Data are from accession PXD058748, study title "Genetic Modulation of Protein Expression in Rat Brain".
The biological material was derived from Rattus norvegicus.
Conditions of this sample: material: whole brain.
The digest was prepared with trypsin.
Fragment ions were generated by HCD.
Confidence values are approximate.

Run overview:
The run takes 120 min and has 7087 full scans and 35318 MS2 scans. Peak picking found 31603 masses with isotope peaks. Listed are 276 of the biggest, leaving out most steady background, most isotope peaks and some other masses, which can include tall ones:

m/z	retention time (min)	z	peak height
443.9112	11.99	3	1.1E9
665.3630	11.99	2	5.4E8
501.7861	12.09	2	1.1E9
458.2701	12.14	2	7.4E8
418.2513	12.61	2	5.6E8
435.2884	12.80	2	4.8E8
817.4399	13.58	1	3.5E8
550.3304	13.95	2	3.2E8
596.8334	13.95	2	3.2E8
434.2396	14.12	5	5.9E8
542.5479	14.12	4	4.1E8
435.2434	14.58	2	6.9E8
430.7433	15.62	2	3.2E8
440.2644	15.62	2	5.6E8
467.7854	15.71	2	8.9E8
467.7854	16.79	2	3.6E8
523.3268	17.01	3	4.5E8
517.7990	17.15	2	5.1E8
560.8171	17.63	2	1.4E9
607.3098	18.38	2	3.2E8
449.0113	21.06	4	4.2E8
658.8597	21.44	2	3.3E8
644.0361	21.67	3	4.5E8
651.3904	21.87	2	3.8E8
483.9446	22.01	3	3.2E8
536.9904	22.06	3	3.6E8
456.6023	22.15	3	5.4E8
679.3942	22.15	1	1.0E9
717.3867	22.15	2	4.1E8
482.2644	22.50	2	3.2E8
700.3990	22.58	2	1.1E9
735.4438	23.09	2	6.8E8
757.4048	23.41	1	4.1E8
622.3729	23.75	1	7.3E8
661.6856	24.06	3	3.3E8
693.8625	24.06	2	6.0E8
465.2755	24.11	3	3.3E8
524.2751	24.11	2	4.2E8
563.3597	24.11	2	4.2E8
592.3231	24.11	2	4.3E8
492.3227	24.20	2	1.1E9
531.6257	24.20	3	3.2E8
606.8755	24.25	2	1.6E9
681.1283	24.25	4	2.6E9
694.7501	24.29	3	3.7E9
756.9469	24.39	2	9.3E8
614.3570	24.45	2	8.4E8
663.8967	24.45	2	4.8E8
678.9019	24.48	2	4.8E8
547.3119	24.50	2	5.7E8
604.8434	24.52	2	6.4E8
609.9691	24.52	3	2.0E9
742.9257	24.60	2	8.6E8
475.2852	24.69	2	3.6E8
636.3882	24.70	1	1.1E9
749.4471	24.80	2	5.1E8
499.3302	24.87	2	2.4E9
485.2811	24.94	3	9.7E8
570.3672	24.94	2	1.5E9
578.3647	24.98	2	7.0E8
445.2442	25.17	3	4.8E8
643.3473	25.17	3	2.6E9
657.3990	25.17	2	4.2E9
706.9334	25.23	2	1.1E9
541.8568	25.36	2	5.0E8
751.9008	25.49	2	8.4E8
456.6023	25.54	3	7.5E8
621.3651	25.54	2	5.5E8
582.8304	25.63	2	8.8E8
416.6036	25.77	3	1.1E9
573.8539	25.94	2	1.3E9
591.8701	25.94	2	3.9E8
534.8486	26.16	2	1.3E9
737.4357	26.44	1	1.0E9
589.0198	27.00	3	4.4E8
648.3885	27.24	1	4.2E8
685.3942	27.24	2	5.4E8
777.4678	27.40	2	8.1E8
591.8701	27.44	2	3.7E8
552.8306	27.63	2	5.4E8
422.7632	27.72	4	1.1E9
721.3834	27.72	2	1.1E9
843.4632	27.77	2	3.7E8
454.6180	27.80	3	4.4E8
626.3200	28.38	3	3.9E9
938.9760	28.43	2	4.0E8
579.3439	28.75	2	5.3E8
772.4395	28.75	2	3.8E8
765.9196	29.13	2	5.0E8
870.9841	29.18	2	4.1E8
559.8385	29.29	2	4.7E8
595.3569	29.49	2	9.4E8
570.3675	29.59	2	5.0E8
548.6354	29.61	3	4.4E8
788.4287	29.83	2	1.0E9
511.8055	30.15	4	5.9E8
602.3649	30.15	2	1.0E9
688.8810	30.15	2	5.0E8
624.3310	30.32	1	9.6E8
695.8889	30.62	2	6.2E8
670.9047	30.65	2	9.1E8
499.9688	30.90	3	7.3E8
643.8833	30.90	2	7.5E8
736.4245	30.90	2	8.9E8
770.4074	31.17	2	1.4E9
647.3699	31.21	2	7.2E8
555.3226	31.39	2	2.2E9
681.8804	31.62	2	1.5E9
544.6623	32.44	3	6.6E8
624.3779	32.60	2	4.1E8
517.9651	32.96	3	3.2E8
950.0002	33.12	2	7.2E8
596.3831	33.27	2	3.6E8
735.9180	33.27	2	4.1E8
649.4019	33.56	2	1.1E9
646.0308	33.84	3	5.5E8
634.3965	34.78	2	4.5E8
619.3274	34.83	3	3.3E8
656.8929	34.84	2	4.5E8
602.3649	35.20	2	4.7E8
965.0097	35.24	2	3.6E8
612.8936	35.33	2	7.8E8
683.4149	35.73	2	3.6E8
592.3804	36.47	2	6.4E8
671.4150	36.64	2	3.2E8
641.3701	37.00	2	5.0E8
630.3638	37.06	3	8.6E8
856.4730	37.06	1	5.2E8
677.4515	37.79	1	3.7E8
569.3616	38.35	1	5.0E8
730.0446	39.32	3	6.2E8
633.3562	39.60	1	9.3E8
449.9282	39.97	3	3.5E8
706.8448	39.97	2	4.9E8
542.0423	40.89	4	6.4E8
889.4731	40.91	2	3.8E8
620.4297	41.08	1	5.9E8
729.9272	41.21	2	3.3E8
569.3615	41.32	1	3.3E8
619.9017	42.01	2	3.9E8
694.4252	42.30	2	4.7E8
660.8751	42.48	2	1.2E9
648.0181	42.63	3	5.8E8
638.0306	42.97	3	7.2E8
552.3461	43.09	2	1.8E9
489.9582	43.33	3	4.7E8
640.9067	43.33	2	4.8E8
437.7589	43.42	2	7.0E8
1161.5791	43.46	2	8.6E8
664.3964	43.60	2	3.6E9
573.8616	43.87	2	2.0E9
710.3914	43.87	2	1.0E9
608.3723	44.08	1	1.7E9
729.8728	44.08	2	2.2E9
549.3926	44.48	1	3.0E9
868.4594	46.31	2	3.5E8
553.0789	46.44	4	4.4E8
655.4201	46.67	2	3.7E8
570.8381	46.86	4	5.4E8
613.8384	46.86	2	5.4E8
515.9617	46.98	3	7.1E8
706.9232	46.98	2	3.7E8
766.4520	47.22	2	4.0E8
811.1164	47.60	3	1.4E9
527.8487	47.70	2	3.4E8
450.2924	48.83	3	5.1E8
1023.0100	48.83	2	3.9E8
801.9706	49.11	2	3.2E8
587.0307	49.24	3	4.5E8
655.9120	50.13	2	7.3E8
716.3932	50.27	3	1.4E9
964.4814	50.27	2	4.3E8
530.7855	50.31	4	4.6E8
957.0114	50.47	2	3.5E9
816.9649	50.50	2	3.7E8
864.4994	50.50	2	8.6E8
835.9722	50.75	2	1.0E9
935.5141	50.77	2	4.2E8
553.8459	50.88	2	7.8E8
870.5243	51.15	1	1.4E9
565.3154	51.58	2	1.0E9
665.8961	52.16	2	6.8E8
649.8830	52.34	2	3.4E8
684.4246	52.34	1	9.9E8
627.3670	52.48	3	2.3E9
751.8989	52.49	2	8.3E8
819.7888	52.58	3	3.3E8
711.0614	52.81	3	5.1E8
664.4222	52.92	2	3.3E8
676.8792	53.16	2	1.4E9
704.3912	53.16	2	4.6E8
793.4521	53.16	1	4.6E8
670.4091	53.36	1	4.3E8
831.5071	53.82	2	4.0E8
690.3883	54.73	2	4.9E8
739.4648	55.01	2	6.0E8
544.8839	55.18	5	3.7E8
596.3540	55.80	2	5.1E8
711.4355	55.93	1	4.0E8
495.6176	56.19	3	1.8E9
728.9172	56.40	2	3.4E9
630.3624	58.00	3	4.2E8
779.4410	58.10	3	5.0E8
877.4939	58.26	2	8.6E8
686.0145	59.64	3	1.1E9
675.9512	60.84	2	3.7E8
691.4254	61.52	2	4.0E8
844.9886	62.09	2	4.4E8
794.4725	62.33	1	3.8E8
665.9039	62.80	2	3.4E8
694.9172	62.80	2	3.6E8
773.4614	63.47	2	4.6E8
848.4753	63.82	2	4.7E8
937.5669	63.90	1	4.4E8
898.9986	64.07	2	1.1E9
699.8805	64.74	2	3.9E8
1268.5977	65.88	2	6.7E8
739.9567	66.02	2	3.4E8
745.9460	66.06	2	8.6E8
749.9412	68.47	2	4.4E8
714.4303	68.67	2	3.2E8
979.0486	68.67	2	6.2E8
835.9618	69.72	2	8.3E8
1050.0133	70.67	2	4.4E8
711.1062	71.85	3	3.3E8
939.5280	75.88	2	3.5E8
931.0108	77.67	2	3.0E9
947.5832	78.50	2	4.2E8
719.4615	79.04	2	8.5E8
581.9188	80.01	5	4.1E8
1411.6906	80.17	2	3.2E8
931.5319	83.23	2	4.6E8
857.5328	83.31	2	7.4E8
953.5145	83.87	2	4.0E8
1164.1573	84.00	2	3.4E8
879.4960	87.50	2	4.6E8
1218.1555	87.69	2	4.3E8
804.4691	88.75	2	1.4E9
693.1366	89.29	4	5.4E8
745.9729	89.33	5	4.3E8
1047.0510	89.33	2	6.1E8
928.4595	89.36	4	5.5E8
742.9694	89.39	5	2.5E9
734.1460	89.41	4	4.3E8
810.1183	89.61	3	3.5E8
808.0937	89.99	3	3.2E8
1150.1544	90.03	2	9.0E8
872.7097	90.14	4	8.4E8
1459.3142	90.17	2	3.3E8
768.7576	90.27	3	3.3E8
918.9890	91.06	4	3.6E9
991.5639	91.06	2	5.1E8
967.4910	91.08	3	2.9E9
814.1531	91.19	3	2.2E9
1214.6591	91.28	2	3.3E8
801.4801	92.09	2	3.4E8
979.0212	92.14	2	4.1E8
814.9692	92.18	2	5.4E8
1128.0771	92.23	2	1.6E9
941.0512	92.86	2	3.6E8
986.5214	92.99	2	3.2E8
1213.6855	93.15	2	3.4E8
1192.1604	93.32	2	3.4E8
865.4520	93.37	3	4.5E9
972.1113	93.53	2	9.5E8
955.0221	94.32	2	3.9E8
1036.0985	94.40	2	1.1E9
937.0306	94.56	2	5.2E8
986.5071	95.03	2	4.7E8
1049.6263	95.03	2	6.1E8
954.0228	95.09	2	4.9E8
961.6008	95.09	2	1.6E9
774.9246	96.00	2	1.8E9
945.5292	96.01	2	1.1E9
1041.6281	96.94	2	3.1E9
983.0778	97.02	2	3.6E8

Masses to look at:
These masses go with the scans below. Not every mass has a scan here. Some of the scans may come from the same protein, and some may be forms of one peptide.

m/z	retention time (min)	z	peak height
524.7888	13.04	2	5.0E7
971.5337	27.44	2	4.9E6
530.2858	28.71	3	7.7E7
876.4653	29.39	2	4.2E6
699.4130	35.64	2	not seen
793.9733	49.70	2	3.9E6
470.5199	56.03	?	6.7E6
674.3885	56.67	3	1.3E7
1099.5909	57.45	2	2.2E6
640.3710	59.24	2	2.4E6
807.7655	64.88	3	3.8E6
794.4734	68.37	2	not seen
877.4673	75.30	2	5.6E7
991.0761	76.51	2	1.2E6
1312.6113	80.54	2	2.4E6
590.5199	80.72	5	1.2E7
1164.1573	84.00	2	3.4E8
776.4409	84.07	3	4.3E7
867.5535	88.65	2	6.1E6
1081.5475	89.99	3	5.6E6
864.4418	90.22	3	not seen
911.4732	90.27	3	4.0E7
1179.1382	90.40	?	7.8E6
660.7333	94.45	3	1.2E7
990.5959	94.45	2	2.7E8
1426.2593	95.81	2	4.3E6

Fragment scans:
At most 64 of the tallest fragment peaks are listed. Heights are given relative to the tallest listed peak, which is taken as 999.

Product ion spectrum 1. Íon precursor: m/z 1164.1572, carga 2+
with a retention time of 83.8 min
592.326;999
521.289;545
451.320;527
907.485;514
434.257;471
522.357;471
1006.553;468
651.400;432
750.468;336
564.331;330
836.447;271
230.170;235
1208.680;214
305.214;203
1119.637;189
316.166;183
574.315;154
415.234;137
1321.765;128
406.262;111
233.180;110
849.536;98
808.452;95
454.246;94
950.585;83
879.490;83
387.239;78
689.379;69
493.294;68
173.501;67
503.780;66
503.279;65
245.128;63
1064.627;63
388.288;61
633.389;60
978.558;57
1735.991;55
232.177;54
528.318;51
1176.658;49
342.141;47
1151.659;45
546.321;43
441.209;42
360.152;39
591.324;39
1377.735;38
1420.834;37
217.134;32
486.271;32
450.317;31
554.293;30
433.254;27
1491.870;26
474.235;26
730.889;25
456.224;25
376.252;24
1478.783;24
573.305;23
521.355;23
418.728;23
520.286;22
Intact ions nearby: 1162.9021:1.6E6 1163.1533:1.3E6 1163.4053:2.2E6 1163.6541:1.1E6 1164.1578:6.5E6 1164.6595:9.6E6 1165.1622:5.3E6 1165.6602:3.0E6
Ranked matches:
- (tmtpro)-ESAPFAVIGSNTVVEAK(tmtpro) 99%
Ions assigned:
| m/z | ion |
|---|---|
| 217.134 | int PF-CO |
| 245.128 | int PF |
| 305.214 | tag ion |
| 316.166 | int APF |
| 360.152 | int GSNT |
| 406.262 | a1 |
| 415.234 | int PFAV |
| 434.257 | b1 |
| 451.320 | y1 |
| 493.294 | a2 |
| 503.279 | b2-H2O |
| 521.289 | b2 |
| 522.357 | y2 |
| 528.318 | int PFAVI |
| 564.331 | a3 |
| 574.315 | b3-H2O |
| 592.326 | b3 |
| 633.389 | y3-H2O |
| 651.400 | y3 |
| 689.379 | b4 |
| 750.468 | y4 |
| 808.452 | a5 |
| 836.447 | b5 |
| 849.536 | y5 |
| 879.490 | a6 |
| 907.485 | b6 |
| 950.585 | y6 |
| 978.558 | a7 |
| 1006.553 | b7 |
| 1064.627 | y7 |
| 1119.637 | b8 |
| 1151.659 | y8 |
| 1176.658 | b9 |
| 1208.680 | y9 |
| 1321.765 | y10 |
| 1377.735 | b11 |
| 1420.834 | y11 |
| 1478.783 | b12 |
| 1491.870 | y12 |
| 1735.991 | y14 |

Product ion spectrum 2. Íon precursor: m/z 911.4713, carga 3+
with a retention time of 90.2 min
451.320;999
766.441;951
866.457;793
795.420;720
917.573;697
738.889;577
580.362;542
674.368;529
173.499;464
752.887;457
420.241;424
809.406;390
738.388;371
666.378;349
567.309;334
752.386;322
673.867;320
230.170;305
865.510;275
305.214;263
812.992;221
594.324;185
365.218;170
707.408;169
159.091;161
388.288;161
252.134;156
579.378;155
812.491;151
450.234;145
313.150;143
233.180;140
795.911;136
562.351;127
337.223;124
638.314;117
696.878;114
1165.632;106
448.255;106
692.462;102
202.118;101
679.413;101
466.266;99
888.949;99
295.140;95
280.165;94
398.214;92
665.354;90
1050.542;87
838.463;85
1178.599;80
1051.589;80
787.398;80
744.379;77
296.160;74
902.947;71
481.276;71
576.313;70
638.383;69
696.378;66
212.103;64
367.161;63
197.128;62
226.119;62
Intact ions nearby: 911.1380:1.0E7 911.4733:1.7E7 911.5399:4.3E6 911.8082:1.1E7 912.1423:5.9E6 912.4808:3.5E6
Ranked matches:
- (tmtpro)-DFVEAPSQM(ox)LENWVWEK(tmtpro) 99%
Ions assigned:
| m/z | ion |
|---|---|
| 159.091 | W immonium |
| 295.140 | int PSQ-H2O |
| 305.214 | tag ion |
| 313.150 | int PSQ |
| 420.241 | b1 |
| 451.320 | y1 |
| 562.351 | y2-H2O |
| 567.309 | b2 |
| 580.362 | y2 |
| 638.383 | a3 |
| 666.378 | b3 |
| 766.441 | y3 |
| 795.420 | b4 |
| 838.463 | a5 |
| 865.510 | y4 |
| 866.457 | b5 |
| 1050.542 | b7 |
| 1051.589 | y5 |
| 1165.632 | y6 |
| 1178.599 | b8 |

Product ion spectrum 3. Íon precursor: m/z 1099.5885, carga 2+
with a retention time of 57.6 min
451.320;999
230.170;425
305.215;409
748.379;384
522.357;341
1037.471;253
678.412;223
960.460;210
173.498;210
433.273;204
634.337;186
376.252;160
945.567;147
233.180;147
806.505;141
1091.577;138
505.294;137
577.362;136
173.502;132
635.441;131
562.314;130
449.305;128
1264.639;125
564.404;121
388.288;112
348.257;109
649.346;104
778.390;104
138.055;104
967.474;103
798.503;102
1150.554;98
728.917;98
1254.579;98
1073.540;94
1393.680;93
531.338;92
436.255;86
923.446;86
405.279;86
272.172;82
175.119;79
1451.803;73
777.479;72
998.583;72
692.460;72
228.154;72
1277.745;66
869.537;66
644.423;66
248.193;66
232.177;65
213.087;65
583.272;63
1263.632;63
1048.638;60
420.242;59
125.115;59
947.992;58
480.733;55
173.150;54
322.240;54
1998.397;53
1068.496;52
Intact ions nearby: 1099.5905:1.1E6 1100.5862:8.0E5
Ranked matches:
- (tmtpro)-QESEGSDLLENQIK(tmtpro) 99%
Ions assigned:
| m/z | ion |
|---|---|
| 305.215 | tag ion |
| 405.279 | a1 |
| 433.273 | b1 |
| 451.320 | y1 |
| 562.314 | b2 |
| 564.404 | y2 |
| 649.346 | b3 |
| 692.460 | y3 |
| 778.390 | b4 |
| 806.505 | y4 |
| 1037.471 | b7 |
| 1048.638 | y6 |
| 1150.554 | b8 |
| 1263.632 | b9 |

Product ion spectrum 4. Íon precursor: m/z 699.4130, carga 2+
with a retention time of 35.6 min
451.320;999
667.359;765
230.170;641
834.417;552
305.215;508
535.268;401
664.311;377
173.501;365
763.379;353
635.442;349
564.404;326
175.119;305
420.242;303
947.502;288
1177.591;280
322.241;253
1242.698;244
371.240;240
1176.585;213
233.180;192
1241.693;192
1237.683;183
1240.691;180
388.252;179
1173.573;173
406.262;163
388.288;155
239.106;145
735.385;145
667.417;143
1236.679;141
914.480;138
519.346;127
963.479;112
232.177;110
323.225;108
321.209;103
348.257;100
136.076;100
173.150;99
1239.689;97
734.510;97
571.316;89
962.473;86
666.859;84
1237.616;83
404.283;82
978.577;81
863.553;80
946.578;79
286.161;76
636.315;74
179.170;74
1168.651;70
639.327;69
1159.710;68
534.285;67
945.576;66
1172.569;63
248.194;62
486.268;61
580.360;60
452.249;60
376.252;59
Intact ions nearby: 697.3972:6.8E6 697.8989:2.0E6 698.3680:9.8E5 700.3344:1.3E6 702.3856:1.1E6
Ranked matches:
- (tmtpro)-DDEVAIK(tmtpro) 99%
Ions assigned:
| m/z | ion |
|---|---|
| 305.215 | tag ion |
| 420.242 | b1 |
| 451.320 | y1 |
| 535.268 | b2 |
| 564.404 | y2 |
| 635.442 | y3 |
| 636.315 | a3 |
| 664.311 | b3 |
| 734.510 | y4 |
| 735.385 | a4 |
| 763.379 | b4 |
| 834.417 | b5 |
| 863.553 | y5 |
| 947.502 | b6 |
| 978.577 | y6 |

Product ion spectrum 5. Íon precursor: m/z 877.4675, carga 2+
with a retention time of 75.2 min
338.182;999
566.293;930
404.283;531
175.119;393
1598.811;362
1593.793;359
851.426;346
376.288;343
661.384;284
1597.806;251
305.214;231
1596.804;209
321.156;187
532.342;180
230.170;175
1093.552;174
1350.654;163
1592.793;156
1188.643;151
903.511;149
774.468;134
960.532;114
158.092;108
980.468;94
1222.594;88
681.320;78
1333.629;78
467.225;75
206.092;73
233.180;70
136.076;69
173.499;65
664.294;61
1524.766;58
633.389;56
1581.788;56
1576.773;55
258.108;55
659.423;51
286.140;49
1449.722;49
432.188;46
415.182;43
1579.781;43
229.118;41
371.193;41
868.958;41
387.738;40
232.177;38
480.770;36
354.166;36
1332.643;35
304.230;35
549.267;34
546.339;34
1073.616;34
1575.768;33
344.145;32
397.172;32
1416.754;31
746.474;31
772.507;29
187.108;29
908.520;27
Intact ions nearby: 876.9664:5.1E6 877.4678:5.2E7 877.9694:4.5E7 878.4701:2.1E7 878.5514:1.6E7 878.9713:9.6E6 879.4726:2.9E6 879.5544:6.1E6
Ranked matches:
- (tmtpro)-VQELEGLDVEYR 99%
Ions assigned:
| m/z | ion |
|---|---|
| 136.076 | Y immonium |
| 158.092 | y1-NH3 |
| 175.119 | y1 |
| 229.118 | int LD |
| 258.108 | int QE |
| 286.140 | int GLD |
| 305.214 | tag ion |
| 321.156 | y2-NH3 |
| 338.182 | y2 |
| 344.145 | int DVE |
| 371.193 | int QEL |
| 376.288 | a1 |
| 404.283 | b1 |
| 415.182 | int EGLD |
| 467.225 | y3 |
| 532.342 | b2 |
| 549.267 | y4-NH3 |
| 566.293 | y4 |
| 633.389 | a3 |
| 661.384 | b3 |
| 664.294 | y5-NH3 |
| 681.320 | y5 |
| 746.474 | a4 |
| 774.468 | b4 |
| 851.426 | y7 |
| 868.958 | p-NH3²⁺ |
| 903.511 | b5 |
| 960.532 | b6 |
| 980.468 | y8 |
| 1073.616 | b7 |
| 1093.552 | y9 |
| 1188.643 | b8 |
| 1222.594 | y10 |
| 1332.643 | y11-H2O |
| 1333.629 | y11-NH3 |
| 1350.654 | y11 |
| 1416.754 | b10 |

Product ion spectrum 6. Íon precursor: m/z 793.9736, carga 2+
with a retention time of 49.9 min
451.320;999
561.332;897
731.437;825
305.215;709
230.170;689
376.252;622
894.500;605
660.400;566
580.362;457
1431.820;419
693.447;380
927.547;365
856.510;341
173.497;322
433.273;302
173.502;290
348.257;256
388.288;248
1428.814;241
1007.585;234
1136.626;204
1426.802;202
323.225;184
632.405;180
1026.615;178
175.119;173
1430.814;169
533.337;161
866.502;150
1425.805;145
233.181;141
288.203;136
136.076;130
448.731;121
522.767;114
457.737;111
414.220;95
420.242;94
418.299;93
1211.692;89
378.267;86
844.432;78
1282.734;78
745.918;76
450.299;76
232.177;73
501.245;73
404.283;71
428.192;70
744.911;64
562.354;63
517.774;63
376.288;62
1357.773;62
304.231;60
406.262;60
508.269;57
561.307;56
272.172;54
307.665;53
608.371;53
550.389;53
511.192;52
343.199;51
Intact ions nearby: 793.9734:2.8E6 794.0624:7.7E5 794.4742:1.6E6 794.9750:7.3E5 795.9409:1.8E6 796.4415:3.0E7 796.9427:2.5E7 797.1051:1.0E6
Ranked matches:
- (tmtpro)-AGQVAYLEK(tmtpro) 99%
Ions assigned:
| m/z | ion |
|---|---|
| 136.076 | Y immonium |
| 305.215 | tag ion |
| 348.257 | a1 |
| 376.252 | b1 |
| 420.242 | y4-NH3²⁺ |
| 433.273 | b2 |
| 451.320 | y1 |
| 533.337 | a3 |
| 561.332 | b3 |
| 562.354 | y2-H2O |
| 580.362 | y2 |
| 632.405 | a4 |
| 660.400 | b4 |
| 693.447 | y3 |
| 731.437 | b5 |
| 856.510 | y4 |
| 866.502 | a6 |
| 894.500 | b6 |
| 927.547 | y5 |
| 1007.585 | b7 |
| 1026.615 | y6 |
| 1136.626 | b8 |
| 1211.692 | y8 |

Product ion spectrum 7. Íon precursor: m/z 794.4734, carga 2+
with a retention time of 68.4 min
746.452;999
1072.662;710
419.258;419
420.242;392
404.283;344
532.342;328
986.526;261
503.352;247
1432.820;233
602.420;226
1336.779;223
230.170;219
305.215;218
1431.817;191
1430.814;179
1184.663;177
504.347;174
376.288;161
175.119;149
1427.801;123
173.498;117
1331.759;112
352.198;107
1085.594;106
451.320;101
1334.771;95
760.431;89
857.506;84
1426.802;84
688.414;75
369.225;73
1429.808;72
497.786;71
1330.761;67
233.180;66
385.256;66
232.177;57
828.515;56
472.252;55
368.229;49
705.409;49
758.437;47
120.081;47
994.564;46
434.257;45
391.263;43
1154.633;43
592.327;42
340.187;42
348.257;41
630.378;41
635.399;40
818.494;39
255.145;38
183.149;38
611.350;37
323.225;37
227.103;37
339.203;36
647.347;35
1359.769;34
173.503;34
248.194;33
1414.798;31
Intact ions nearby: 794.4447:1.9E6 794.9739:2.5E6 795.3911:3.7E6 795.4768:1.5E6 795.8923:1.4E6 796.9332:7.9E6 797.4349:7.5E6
Ranked matches:
- (tmtpro)-VVVPELSAGVASR 99%
Ions assigned:
| m/z | ion |
|---|---|
| 175.119 | y1 |
| 305.215 | tag ion |
| 340.187 | int PEL |
| 376.288 | a1 |
| 404.283 | b1 |
| 472.252 | y5-NH3 |
| 503.352 | b2 |
| 602.420 | b3 |
| 647.347 | y7 |
| 760.431 | y8 |
| 828.515 | b5 |
| 986.526 | y10 |
| 1085.594 | y11 |
| 1184.663 | y12 |

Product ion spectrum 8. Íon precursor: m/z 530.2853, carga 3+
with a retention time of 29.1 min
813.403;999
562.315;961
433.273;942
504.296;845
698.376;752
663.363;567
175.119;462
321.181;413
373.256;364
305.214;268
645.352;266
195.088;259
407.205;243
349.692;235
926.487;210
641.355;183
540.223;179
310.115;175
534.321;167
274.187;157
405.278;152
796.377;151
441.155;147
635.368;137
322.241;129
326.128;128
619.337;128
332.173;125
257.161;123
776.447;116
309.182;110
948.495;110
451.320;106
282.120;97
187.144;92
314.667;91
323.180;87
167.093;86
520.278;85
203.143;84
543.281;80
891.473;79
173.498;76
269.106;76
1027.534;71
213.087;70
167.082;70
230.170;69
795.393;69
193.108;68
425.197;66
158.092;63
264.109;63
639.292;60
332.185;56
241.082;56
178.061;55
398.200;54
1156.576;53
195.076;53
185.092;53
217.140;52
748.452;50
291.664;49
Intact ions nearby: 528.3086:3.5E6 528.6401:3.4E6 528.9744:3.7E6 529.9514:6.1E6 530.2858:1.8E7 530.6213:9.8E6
Ranked matches:
- (tmtpro)-QETLDGHMVVR 99%
Ions assigned:
| m/z | ion |
|---|---|
| 158.092 | y1-NH3 |
| 167.093 | int GH-CO |
| 175.119 | y1 |
| 195.088 | int GH |
| 257.161 | y2-NH3 |
| 269.106 | int HM |
| 274.187 | y2 |
| 305.214 | tag ion |
| 310.115 | int DGH |
| 321.181 | y5²⁺ |
| 326.128 | int GHM |
| 349.692 | y6²⁺ |
| 373.256 | y3 |
| 398.200 | y7-H2O²⁺ |
| 405.278 | a1 |
| 407.205 | y7²⁺ |
| 425.197 | int GHMV |
| 433.273 | b1 |
| 441.155 | int DGHM |
| 504.296 | y4 |
| 534.321 | a2 |
| 543.281 | b7²⁺ |
| 562.315 | b2 |
| 635.368 | a3 |
| 641.355 | y5 |
| 645.352 | b3-H2O |
| 663.363 | b3 |
| 698.376 | y6 |
| 748.452 | a4 |
| 776.447 | b4 |
| 795.393 | y7-H2O |
| 796.377 | y7-NH3 |
| 813.403 | y7 |
| 891.473 | b5 |
| 926.487 | y8 |
| 948.495 | b6 |
| 1027.534 | y9 |
| 1156.576 | y10 |

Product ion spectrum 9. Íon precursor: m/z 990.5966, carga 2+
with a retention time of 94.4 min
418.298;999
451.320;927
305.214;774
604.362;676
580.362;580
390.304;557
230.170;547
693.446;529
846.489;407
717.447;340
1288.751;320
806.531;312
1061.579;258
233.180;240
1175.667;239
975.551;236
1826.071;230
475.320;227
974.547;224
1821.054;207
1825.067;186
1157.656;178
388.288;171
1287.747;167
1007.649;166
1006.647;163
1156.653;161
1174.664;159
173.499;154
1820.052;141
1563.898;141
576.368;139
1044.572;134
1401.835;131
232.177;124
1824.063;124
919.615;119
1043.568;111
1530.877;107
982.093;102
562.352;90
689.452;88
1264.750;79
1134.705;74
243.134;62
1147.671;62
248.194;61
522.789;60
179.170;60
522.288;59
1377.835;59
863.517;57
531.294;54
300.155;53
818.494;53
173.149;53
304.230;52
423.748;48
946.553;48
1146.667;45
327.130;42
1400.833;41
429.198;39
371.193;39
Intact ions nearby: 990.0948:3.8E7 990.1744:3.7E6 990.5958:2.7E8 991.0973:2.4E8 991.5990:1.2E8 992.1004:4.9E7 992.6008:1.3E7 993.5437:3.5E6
Ranked matches:
- (tmtpro)-IGELEQSLLLEK(tmtpro) 99%
Ions assigned:
| m/z | ion |
|---|---|
| 243.134 | int EL |
| 300.155 | int GEL |
| 305.214 | tag ion |
| 371.193 | int LEQ |
| 390.304 | a1 |
| 418.298 | b1 |
| 429.198 | int GELE |
| 451.320 | y1 |
| 475.320 | b2 |
| 562.352 | y2-H2O |
| 576.368 | a3 |
| 580.362 | y2 |
| 604.362 | b3 |
| 689.452 | a4 |
| 693.446 | y3 |
| 717.447 | b4 |
| 806.531 | y4 |
| 818.494 | a5 |
| 846.489 | b5 |
| 919.615 | y5 |
| 946.553 | a6 |
| 974.547 | b6 |
| 975.551 | b6 iso1 |
| 1006.647 | y6 |
| 1007.649 | y6 iso1 |
| 1043.568 | b7-H2O |
| 1044.572 | b7-H2O iso1 |
| 1061.579 | b7 |
| 1134.705 | y7 |
| 1146.667 | a8 |
| 1147.671 | a8 iso1 |
| 1156.653 | b8-H2O |
| 1157.656 | b8-H2O iso1 |
| 1174.664 | b8 |
| 1287.747 | b9 |
| 1400.833 | b10 |

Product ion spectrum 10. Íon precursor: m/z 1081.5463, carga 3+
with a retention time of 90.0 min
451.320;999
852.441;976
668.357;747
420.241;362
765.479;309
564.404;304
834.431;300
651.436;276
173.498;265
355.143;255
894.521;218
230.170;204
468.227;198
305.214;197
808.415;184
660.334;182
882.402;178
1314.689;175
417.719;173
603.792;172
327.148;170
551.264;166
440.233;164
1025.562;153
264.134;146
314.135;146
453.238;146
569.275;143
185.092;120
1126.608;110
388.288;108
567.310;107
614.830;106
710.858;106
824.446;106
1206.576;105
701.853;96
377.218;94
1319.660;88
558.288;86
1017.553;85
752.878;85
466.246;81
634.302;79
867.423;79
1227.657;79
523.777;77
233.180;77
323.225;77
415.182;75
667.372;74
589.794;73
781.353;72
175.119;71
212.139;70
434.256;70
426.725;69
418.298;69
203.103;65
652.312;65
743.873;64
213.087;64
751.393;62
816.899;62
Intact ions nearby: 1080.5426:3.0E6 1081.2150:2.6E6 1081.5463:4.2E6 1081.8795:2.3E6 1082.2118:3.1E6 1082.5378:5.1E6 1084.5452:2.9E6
Ranked matches:
- (tmtpro)-DFM(ox)TTPPC(cam)ITTETISTTMENSLK(tmtpro) 98%
Ions assigned:
| m/z | ion |
|---|---|
| 305.214 | tag ion |
| 355.143 | int PPC(cam) |
| 420.241 | b1 |
| 451.320 | y1 |
| 468.227 | int PPC(cam)I |
| 564.404 | y2 |
| 567.310 | b2 |
| 569.275 | int PPC(cam)IT |
| 651.436 | y3 |
| 751.393 | b4-CH4SO |
| 765.479 | y4 |
| 852.441 | b5-CH4SO |
| 894.521 | y5 |
| 1025.562 | y6 |
| 1126.608 | y7 |
| 1206.576 | b8-CH4SO |
| 1227.657 | y8 |
| 1314.689 | y9 |
| 1319.660 | b9-CH4SO |

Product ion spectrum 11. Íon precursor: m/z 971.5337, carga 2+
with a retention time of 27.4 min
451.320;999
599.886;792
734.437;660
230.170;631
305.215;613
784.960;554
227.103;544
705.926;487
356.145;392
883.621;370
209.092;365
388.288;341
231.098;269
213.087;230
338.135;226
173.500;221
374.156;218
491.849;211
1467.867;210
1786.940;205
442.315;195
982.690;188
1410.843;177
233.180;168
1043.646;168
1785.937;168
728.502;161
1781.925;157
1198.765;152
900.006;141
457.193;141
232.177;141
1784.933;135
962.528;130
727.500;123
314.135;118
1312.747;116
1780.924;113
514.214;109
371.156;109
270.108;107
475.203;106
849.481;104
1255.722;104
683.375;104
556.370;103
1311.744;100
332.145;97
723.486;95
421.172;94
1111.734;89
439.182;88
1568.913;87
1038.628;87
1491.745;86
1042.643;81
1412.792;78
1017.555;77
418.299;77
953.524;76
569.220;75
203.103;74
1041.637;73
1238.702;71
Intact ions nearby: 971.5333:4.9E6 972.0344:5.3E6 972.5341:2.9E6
Ranked matches:
- (ac)-TTETGPDSEVK(tmtpro)K(tmtpro) 99%
Ions assigned:
| m/z | ion |
|---|---|
| 203.103 | int TE-CO |
| 213.087 | int PD |
| 227.103 | b2-H2O |
| 231.098 | int TE |
| 270.108 | int GPD |
| 305.215 | tag ion |
| 314.135 | int TET-H2O |
| 332.145 | int TET |
| 356.145 | b3-H2O |
| 371.156 | int TGPD |
| 374.156 | b3 |
| 451.320 | y1 |
| 457.193 | b4-H2O |
| 475.203 | b4 |
| 514.214 | b5-H2O |
| 705.926 | y7²⁺ |
| 734.437 | y8²⁺ |
| 784.960 | y9²⁺ |
| 849.481 | y10²⁺ |
| 883.621 | y2 |
| 900.006 | y11²⁺ |
| 962.528 | p-H2O²⁺ |
| 982.690 | y3 |
| 1111.734 | y4 |
| 1198.765 | y5 |
| 1410.843 | y7 |
| 1467.867 | y8 |
| 1491.745 | b11 |
| 1568.913 | y9 |

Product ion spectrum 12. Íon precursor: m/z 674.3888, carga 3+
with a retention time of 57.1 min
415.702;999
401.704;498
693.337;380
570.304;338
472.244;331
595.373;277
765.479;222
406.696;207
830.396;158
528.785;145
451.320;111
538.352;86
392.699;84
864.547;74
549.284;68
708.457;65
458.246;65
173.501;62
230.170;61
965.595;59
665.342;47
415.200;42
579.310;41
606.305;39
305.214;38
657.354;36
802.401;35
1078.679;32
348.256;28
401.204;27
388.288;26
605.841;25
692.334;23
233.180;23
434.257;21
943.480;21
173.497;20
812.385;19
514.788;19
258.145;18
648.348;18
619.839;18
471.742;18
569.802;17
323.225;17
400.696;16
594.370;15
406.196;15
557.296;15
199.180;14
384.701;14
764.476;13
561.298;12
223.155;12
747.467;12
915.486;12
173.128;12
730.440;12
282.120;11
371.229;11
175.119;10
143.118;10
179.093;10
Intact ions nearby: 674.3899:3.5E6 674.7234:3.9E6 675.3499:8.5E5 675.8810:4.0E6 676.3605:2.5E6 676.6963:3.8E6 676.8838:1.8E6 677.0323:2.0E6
Ranked matches:
- (tmtpro)-EDGSHILTVGIGSK(tmtpro) 99%
Ions assigned:
| m/z | ion |
|---|---|
| 258.145 | int TVG |
| 282.120 | int GSH |
| 305.214 | tag ion |
| 371.229 | int LTVG |
| 406.696 | b5-H2O²⁺ |
| 415.702 | b5²⁺ |
| 434.257 | b1 |
| 451.320 | y1 |
| 472.244 | b6²⁺ |
| 528.785 | b7²⁺ |
| 538.352 | y2 |
| 549.284 | b2 |
| 570.304 | b8-H2O²⁺ |
| 579.310 | b8²⁺ |
| 595.373 | y3 |
| 606.305 | b3 |
| 619.839 | b9-H2O²⁺ |
| 648.348 | b10-H2O²⁺ |
| 657.354 | b10²⁺ |
| 665.342 | a4 |
| 693.337 | b4 |
| 708.457 | y4 |
| 747.467 | y5-H2O |
| 765.479 | y5 |
| 802.401 | a5 |
| 812.385 | b5-H2O |
| 830.396 | b5 |
| 864.547 | y6 |
| 915.486 | a6 |
| 943.480 | b6 |
| 965.595 | y7 |
| 1078.679 | y8 |

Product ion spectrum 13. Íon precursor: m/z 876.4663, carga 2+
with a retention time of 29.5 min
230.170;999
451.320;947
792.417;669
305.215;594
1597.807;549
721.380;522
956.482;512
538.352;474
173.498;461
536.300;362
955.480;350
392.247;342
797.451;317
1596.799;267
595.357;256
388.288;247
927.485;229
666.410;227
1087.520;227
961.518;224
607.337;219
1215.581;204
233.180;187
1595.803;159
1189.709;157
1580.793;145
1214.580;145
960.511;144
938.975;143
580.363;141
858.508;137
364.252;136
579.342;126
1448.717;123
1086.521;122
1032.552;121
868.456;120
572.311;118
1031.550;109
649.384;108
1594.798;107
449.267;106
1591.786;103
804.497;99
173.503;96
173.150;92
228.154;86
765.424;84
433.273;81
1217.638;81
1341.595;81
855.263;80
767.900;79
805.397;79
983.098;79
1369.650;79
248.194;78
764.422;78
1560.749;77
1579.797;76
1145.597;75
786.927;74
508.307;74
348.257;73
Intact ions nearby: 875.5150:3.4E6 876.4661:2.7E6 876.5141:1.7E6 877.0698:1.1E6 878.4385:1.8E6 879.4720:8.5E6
Ranked matches:
- (tmtpro)-SGSANAYMQSK(tmtpro) 99%
Ions assigned:
| m/z | ion |
|---|---|
| 305.215 | tag ion |
| 364.252 | a1 |
| 392.247 | b1 |
| 449.267 | b2 |
| 451.320 | y1 |
| 508.307 | a3 |
| 536.300 | b3 |
| 538.352 | y2 |
| 579.342 | a4 |
| 607.337 | b4 |
| 649.384 | y3-NH3 |
| 666.410 | y3 |
| 721.380 | b5 |
| 764.422 | a6 |
| 792.417 | b6 |
| 797.451 | y4 |
| 927.485 | a7 |
| 955.480 | b7 |
| 960.511 | y5 |
| 1031.550 | y6 |
| 1032.552 | y6 iso1 |
| 1086.521 | b8 |
| 1145.597 | y7 |
| 1214.580 | b9 |
| 1215.581 | b9 iso1 |

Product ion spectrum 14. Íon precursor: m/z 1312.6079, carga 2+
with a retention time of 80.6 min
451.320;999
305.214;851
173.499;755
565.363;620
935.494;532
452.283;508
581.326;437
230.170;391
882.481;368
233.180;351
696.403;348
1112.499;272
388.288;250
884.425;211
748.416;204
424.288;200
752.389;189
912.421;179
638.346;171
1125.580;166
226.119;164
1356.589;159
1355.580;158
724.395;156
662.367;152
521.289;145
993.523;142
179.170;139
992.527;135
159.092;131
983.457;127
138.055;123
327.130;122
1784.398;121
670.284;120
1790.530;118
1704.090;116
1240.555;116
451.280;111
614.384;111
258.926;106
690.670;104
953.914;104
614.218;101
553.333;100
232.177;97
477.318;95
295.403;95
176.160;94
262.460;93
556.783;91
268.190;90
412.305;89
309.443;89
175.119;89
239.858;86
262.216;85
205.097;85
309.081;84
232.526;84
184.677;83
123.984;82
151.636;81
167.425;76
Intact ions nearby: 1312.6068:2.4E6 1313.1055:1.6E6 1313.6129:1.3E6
Ranked matches:
- (tmtpro)-FEGNC(cam)AEQDGSGWWMNK(tmtpro) 99%
Ions assigned:
| m/z | ion |
|---|---|
| 159.092 | W immonium |
| 305.214 | tag ion |
| 424.288 | a1 |
| 451.320 | y1 |
| 452.283 | b1 |
| 553.333 | a2 |
| 565.363 | y2 |
| 581.326 | b2 |
| 638.346 | b3 |
| 696.403 | y3 |
| 724.395 | a4 |
| 752.389 | b4 |
| 882.481 | y4 |
| 884.425 | a5 |
| 912.421 | b5 |
| 983.457 | b6 |
| 1112.499 | b7 |
| 1125.580 | y6 |
| 1240.555 | b8 |
| 1355.580 | b9 |
| 1356.589 | b9 iso1 |

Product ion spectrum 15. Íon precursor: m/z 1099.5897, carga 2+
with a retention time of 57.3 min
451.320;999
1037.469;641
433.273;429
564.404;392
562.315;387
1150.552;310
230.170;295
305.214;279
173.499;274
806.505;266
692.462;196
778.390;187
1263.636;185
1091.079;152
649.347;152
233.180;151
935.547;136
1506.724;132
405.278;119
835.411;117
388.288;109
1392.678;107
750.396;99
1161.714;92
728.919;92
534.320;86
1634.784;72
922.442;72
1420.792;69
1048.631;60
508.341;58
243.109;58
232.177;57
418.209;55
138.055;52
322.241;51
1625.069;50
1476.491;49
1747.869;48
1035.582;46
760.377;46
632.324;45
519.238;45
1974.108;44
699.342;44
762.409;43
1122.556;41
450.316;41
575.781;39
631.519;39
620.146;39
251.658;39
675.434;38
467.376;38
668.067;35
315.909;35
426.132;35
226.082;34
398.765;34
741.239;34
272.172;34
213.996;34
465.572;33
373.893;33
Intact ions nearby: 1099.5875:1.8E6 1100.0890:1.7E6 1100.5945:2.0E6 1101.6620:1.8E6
The same precursor as scan 3 and at about the same time. Shared peaks include scan 3's b7, b8, b9, y1, y2, y3, y4 and y6.
Ranked matches:
- (tmtpro)-QESEGSDLLENQIK(tmtpro) 99%
Ions assigned:
| m/z | ion |
|---|---|
| 243.109 | int NQ |
| 305.214 | tag ion |
| 405.278 | a1 |
| 433.273 | b1 |
| 451.320 | y1 |
| 534.320 | a2 |
| 562.315 | b2 |
| 564.404 | y2 |
| 632.324 | b3-NH3 |
| 649.347 | b3 |
| 675.434 | y3-NH3 |
| 692.462 | y3 |
| 750.396 | a4 |
| 760.377 | b4-H2O |
| 778.390 | b4 |
| 806.505 | y4 |
| 835.411 | b5 |
| 922.442 | b6 |
| 935.547 | y5 |
| 1037.469 | b7 |
| 1048.631 | y6 |
| 1091.079 | p-NH3²⁺ |
| 1122.556 | a8 |
| 1150.552 | b8 |
| 1161.714 | y7 |
| 1263.636 | b9 |
| 1392.678 | b10 |
| 1420.792 | y10 |
| 1506.724 | b11 |
| 1634.784 | b12 |
| 1747.869 | b13 |

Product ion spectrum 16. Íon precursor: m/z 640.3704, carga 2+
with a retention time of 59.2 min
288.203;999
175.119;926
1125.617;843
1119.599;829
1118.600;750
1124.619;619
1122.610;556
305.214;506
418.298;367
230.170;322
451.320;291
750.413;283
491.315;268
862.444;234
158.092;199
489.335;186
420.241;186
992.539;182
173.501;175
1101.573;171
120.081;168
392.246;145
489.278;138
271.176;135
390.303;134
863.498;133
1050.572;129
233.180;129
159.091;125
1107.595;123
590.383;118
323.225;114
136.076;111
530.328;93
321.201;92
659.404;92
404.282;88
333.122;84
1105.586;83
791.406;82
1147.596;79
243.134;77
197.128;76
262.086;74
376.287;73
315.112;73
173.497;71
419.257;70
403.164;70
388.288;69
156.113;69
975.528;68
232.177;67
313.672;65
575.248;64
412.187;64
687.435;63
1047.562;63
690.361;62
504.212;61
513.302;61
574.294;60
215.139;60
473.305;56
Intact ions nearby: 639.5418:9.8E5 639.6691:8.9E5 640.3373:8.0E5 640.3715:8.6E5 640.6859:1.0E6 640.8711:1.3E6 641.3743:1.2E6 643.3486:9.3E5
Ranked matches:
- (tmtpro)-IATC(cam)LELR 99%
Ions assigned:
| m/z | ion |
|---|---|
| 158.092 | y1-NH3 |
| 175.119 | y1 |
| 271.176 | y2-NH3 |
| 288.203 | y2 |
| 305.214 | tag ion |
| 315.112 | int ATC(cam)-H2O |
| 333.122 | int ATC(cam) |
| 390.303 | a1 |
| 403.164 | int C(cam)LE |
| 418.298 | b1 |
| 489.335 | b2 |
| 504.212 | int TC(cam)LE |
| 513.302 | y4-NH3 |
| 530.328 | y4 |
| 590.383 | b3 |
| 690.361 | y5 |
| 750.413 | b4 |
| 791.406 | y6 |
| 862.444 | y7 |
| 863.498 | b5 |
| 992.539 | b6 |

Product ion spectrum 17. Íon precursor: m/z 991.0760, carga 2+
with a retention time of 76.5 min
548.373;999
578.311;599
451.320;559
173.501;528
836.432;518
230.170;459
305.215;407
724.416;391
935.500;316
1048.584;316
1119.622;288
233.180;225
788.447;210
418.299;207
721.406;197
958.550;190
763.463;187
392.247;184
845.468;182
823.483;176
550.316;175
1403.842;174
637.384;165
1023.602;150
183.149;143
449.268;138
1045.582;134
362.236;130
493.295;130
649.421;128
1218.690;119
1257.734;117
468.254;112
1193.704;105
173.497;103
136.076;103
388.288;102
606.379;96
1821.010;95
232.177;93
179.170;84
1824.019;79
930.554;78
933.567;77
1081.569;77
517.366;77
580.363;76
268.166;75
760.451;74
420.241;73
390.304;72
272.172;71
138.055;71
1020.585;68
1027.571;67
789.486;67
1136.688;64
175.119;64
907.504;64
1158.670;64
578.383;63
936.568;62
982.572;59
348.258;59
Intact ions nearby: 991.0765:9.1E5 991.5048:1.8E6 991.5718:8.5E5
Ranked matches:
- (tmtpro)-GSEPLGISIVSGEK(tmtpro) 99%
Ions assigned:
| m/z | ion |
|---|---|
| 268.166 | int PLG |
| 305.215 | tag ion |
| 362.236 | b1 |
| 449.268 | b2 |
| 451.320 | y1 |
| 550.316 | a3 |
| 578.311 | b3 |
| 580.363 | y2 |
| 637.384 | y3 |
| 724.416 | y4 |
| 760.451 | a5 |
| 788.447 | b5 |
| 823.483 | y5 |
| 845.468 | b6 |
| 930.554 | a7 |
| 936.568 | y6 |
| 958.550 | b7 |
| 982.572 | p-NH3²⁺ |
| 1023.602 | y7 |
| 1027.571 | b8-H2O |
| 1045.582 | b8 |
| 1136.688 | y8 |
| 1158.670 | b9 |
| 1193.704 | y9 |
| 1257.734 | b10 |
| 1403.842 | y11 |

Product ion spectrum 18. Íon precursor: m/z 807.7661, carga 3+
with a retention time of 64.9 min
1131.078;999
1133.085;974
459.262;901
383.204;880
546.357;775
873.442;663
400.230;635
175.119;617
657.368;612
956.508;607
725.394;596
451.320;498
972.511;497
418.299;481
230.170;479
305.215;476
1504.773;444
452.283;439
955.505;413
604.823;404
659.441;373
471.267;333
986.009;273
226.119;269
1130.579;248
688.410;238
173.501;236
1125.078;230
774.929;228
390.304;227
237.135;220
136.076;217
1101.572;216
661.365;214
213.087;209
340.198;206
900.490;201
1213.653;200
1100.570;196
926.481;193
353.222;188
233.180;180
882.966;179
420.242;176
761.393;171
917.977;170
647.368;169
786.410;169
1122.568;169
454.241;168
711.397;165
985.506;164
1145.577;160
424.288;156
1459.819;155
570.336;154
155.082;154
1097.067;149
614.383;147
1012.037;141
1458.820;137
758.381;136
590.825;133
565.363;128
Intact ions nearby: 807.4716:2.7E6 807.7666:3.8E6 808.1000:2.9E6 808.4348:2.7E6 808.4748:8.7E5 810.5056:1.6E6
Ranked matches:
- (tmtpro)-FPRPDYQLQVSESVAPGAR 99%
Ions assigned:
| m/z | ion |
|---|---|
| 136.076 | Y immonium |
| 155.082 | int PG |
| 175.119 | y1 |
| 213.087 | int PD |
| 226.119 | int APG |
| 305.215 | tag ion |
| 353.222 | b3²⁺ |
| 383.204 | y4-NH3 |
| 400.230 | y4 |
| 424.288 | a1 |
| 452.283 | b1 |
| 454.241 | y5-NH3 |
| 459.262 | b5²⁺ |
| 471.267 | y5 |
| 570.336 | y6 |
| 604.823 | b7²⁺ |
| 657.368 | y7 |
| 661.365 | b8²⁺ |
| 688.410 | b3-NH3 |
| 725.394 | b9²⁺ |
| 774.929 | b10²⁺ |
| 786.410 | y8 |
| 873.442 | y9 |
| 882.966 | b12²⁺ |
| 900.490 | b5-NH3 |
| 926.481 | b13²⁺ |
| 972.511 | y10 |
| 985.506 | y18²⁺ |
| 986.009 | y18²⁺ iso1 |
| 1100.570 | y11 |
| 1101.572 | y11 iso1 |
| 1213.653 | y12 |
| 1504.773 | y14 |

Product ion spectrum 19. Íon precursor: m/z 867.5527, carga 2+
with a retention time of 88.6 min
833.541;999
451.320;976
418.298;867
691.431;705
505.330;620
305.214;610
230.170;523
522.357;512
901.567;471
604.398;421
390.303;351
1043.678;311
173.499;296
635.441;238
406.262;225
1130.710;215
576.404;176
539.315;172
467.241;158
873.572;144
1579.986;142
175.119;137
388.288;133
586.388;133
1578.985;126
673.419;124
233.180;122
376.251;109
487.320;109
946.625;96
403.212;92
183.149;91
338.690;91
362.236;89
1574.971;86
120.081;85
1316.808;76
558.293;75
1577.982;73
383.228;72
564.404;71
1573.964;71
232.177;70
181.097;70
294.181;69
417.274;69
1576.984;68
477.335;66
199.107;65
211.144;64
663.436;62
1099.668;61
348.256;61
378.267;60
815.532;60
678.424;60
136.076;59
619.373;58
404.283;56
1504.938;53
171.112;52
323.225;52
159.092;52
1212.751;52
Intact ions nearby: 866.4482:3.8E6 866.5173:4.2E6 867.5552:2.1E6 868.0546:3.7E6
Ranked matches:
- (tmtpro)-LSVSPLPTLAK(tmtpro) 99%
Ions assigned:
| m/z | ion |
|---|---|
| 171.112 | int PT-CO |
| 181.097 | int PT-H2O |
| 183.149 | int PL-CO |
| 199.107 | int PT |
| 211.144 | int PL |
| 305.214 | tag ion |
| 383.228 | int PTLA |
| 390.303 | a1 |
| 417.274 | y5²⁺ |
| 418.298 | b1 |
| 451.320 | y1 |
| 477.335 | a2 |
| 487.320 | b2-H2O |
| 505.330 | b2 |
| 522.357 | y2 |
| 576.404 | a3 |
| 586.388 | b3-H2O |
| 604.398 | b3 |
| 635.441 | y3 |
| 663.436 | a4 |
| 673.419 | b4-H2O |
| 691.431 | b4 |
| 815.532 | y5-H2O |
| 833.541 | y5 |
| 873.572 | a6 |
| 901.567 | b6 |
| 946.625 | y6 |
| 1043.678 | y7 |
| 1099.668 | b8 |
| 1130.710 | y8 |
| 1212.751 | b9 |
| 1316.808 | y10 |

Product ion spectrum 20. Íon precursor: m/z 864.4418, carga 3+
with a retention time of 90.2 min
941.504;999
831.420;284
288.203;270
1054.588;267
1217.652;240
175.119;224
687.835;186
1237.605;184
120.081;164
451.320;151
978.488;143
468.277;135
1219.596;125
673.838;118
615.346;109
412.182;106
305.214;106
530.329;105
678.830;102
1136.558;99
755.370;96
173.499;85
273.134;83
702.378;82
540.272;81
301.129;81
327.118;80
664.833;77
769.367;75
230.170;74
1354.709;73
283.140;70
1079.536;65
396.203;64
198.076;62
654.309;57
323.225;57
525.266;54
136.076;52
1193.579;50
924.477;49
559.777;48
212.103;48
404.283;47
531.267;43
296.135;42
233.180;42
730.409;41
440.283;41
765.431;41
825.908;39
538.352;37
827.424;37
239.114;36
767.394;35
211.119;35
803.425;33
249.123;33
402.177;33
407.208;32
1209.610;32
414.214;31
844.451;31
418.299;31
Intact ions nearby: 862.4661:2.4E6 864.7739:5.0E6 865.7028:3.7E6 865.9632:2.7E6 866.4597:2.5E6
Ranked matches:
- (tmtpro)-YFSEFTGTHYIPNAELEIR 99%
Ions assigned:
| m/z | ion |
|---|---|
| 120.081 | F immonium |
| 136.076 | Y immonium |
| 175.119 | y1 |
| 211.119 | int TH-CO |
| 212.103 | int PN |
| 239.114 | int TH |
| 249.123 | int FT |
| 273.134 | int HY-CO |
| 283.140 | int PNA |
| 288.203 | y2 |
| 296.135 | int GTH |
| 301.129 | int HY |
| 305.214 | tag ion |
| 402.177 | int THY |
| 412.182 | int PNAE |
| 414.214 | y7-NH3²⁺ |
| 440.283 | a1 |
| 468.277 | b1 |
| 525.266 | int PNAEL |
| 530.329 | y4 |
| 615.346 | b2 |
| 654.309 | int PNAELE |
| 678.830 | b9-H2O²⁺ |
| 687.835 | b9²⁺ |
| 702.378 | b3 |
| 730.409 | y6 |
| 769.367 | b10²⁺ |
| 803.425 | a4 |
| 825.908 | b11²⁺ |
| 827.424 | y7-NH3 |
| 831.420 | b4 |
| 844.451 | y7 |
| 924.477 | y8-NH3 |
| 941.504 | y8 |
| 978.488 | b5 |
| 1054.588 | y9 |
| 1079.536 | b6 |
| 1136.558 | b7 |
| 1209.610 | a8 |
| 1217.652 | y10 |
| 1219.596 | b8-H2O |
| 1237.605 | b8 |
| 1354.709 | y11 |

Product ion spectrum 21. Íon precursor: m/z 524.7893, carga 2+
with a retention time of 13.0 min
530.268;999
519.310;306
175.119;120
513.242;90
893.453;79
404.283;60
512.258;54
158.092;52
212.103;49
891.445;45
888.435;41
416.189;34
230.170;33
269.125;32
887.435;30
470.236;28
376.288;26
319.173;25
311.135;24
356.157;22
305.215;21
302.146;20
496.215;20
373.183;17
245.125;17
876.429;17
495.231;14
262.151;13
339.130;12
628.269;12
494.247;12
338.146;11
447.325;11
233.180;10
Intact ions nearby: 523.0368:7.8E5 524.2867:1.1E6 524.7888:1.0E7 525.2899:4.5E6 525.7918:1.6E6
Ranked matches:
- (tmtpro)-VDPNGSR 99%
Ions assigned:
| m/z | ion |
|---|---|
| 158.092 | y1-NH3 |
| 175.119 | y1 |
| 212.103 | int PN |
| 245.125 | y2-NH3 |
| 262.151 | y2 |
| 269.125 | int PNG |
| 302.146 | y3-NH3 |
| 305.215 | tag ion |
| 319.173 | y3 |
| 356.157 | int PNGS |
| 376.288 | a1 |
| 404.283 | b1 |
| 416.189 | y4-NH3 |
| 512.258 | y5-H2O |
| 513.242 | y5-NH3 |
| 519.310 | b2 |
| 530.268 | y5 |
| 628.269 | y6-NH3 |

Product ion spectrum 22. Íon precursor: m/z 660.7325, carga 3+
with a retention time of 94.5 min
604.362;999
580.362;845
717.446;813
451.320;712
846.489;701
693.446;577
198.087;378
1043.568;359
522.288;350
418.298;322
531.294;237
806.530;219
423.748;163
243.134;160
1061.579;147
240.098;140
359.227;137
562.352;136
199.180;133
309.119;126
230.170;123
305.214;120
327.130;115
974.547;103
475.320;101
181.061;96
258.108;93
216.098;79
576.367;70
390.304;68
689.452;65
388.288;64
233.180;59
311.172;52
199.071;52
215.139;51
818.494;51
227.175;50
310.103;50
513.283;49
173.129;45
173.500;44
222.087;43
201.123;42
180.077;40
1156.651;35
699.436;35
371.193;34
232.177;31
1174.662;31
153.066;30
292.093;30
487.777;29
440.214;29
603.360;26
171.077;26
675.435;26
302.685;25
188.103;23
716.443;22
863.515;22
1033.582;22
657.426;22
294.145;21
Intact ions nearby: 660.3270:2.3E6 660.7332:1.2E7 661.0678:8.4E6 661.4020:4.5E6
The same neutral mass as scan 9, in a different charge state and at about the same time. Shared peaks include scan 9's b5, b6, b7, b8, y1, y2, y3 and y4.
Ranked matches:
- (tmtpro)-IGELEQSLLLEK(tmtpro) 99%
Ions assigned:
| m/z | ion |
|---|---|
| 173.129 | int SL-CO |
| 188.103 | int QS-CO |
| 198.087 | int QS-H2O |
| 199.180 | int LL-CO |
| 201.123 | int SL |
| 215.139 | int EL-CO |
| 216.098 | int QS |
| 227.175 | int LL |
| 240.098 | int EQ-H2O |
| 243.134 | int EL |
| 258.108 | int EQ |
| 305.214 | tag ion |
| 371.193 | int LEQ |
| 390.304 | a1 |
| 418.298 | b1 |
| 451.320 | y1 |
| 475.320 | b2 |
| 562.352 | y2-H2O |
| 576.367 | a3 |
| 580.362 | y2 |
| 604.362 | b3 |
| 675.435 | y3-H2O |
| 689.452 | a4 |
| 693.446 | y3 |
| 699.436 | b4-H2O |
| 717.446 | b4 |
| 806.530 | y4 |
| 818.494 | a5 |
| 846.489 | b5 |
| 974.547 | b6 |
| 1033.582 | a7 |
| 1043.568 | b7-H2O |
| 1061.579 | b7 |
| 1156.651 | b8-H2O |
| 1174.662 | b8 |

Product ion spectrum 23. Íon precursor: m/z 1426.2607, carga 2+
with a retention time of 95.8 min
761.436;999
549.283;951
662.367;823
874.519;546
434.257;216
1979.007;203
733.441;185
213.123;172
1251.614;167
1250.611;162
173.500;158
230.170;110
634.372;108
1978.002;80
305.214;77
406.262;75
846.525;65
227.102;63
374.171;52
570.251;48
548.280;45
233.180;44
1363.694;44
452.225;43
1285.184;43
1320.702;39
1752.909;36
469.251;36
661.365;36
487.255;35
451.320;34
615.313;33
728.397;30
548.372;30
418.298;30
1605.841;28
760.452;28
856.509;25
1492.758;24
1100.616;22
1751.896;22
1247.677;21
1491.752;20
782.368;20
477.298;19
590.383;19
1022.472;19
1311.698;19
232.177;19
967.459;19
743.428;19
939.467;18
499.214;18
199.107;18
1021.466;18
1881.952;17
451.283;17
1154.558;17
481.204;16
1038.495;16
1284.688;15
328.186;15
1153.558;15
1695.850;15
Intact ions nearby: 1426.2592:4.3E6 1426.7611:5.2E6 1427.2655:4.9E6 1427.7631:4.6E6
Ranked matches:
- (tmtpro)-EDLVLPEFLQLPSQRPGSQEAPP 99%
Ions assigned:
| m/z | ion |
|---|---|
| 199.107 | int PE-CO |
| 213.123 | y2 |
| 227.102 | int PE |
| 305.214 | tag ion |
| 328.186 | int DLV |
| 374.171 | int PEF |
| 406.262 | a1 |
| 434.257 | b1 |
| 469.251 | int PSQR |
| 487.255 | int LPEF |
| 499.214 | int PGSQE |
| 549.283 | b2 |
| 570.251 | int PGSQEA |
| 615.313 | int PEFLQ |
| 634.372 | a3 |
| 662.367 | b3 |
| 728.397 | int PEFLQL |
| 733.441 | a4 |
| 743.428 | b4-H2O |
| 761.436 | b4 |
| 782.368 | y8 |
| 846.525 | a5 |
| 856.509 | b5-H2O |
| 874.519 | b5 |
| 1100.616 | b7 |
| 1153.558 | y11 |
| 1154.558 | y11 iso1 |
| 1247.677 | b8 |
| 1250.611 | y12 |
| 1251.614 | y12 iso1 |
| 1284.688 | b20²⁺ |
| 1285.184 | b20²⁺ iso1 |
| 1311.698 | b21-NH3²⁺ |
| 1363.694 | y13 |
| 1491.752 | y14 |
| 1492.758 | y14 iso1 |
| 1751.896 | y16 |
| 1752.909 | y16 iso1 |
| 1978.002 | y18 |

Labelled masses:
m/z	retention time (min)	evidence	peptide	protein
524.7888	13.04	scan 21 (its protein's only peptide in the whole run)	(tmtpro)-VDPNGSR	Ddb1 (rests on one peptide)
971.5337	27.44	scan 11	(ac)-TTETGPDSEVK(tmtpro)K(tmtpro)	Epb41l1
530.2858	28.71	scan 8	(tmtpro)-QETLDGHMVVR	Ncam1
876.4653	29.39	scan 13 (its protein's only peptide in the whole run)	(tmtpro)-SGSANAYMQSK(tmtpro)	Kcnd2 (rests on one peptide)
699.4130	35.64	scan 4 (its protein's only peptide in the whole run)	(tmtpro)-DDEVAIK(tmtpro)	Znfx1 (rests on one peptide)
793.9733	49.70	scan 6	(tmtpro)-AGQVAYLEK(tmtpro)	Myo5a (or a close relative)
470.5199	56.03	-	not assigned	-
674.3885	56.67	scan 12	(tmtpro)-EDGSHILTVGIGSK(tmtpro)	Dmxl1
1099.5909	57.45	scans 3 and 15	(tmtpro)-QESEGSDLLENQIK(tmtpro)	Vps13c
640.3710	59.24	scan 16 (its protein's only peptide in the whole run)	(tmtpro)-IATC(cam)LELR	Aida (rests on one peptide)
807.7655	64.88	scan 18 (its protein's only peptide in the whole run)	(tmtpro)-FPRPDYQLQVSESVAPGAR	Pcdhac2 (rests on one peptide)
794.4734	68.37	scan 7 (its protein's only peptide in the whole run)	(tmtpro)-VVVPELSAGVASR	Phip (rests on one peptide)
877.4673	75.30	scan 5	(tmtpro)-VQELEGLDVEYR	Clip2
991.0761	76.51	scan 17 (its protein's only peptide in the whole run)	(tmtpro)-GSEPLGISIVSGEK(tmtpro)	Dlg5 (rests on one peptide)
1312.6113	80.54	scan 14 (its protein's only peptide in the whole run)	(tmtpro)-FEGNC(cam)AEQDGSGWWMNK(tmtpro)	Fgg (rests on one peptide)
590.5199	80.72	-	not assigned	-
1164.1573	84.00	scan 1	(tmtpro)-ESAPFAVIGSNTVVEAK(tmtpro)	Septin5
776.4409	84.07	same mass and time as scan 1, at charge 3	(tmtpro)-ESAPFAVIGSNTVVEAK(tmtpro)	Septin5
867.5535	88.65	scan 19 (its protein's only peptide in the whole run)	(tmtpro)-LSVSPLPTLAK(tmtpro)	Plxnb2 (rests on one peptide)
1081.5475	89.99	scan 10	(tmtpro)-DFM(ox)TTPPC(cam)ITTETISTTMENSLK(tmtpro)	Epb41l1
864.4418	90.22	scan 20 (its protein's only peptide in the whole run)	(tmtpro)-YFSEFTGTHYIPNAELEIR	Fbxo21 (rests on one peptide)
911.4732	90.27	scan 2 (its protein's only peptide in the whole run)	(tmtpro)-DFVEAPSQM(ox)LENWVWEK(tmtpro)	Thop1 (rests on one peptide)
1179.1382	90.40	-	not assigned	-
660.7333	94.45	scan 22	(tmtpro)-IGELEQSLLLEK(tmtpro)	Clip2
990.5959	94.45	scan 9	(tmtpro)-IGELEQSLLLEK(tmtpro)	Clip2
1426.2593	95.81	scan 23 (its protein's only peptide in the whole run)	(tmtpro)-EDLVLPEFLQLPSQRPGSQEAPP	Rgs14 (rests on one peptide)

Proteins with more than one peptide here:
- Scans 5, 9 and 22: 2 peptides of CAP-Gly domain-containing linker protein 2 (Clip2, O55156). These scans cover residues 471-482 and 732-743 of its 1046 residues.
- Scans 10 and 11: 2 peptides of Band 4.1-like protein 1 (Epb41l1, Q9WTP0). These scans cover residues 2-13 and 737-759 of its 879 residues.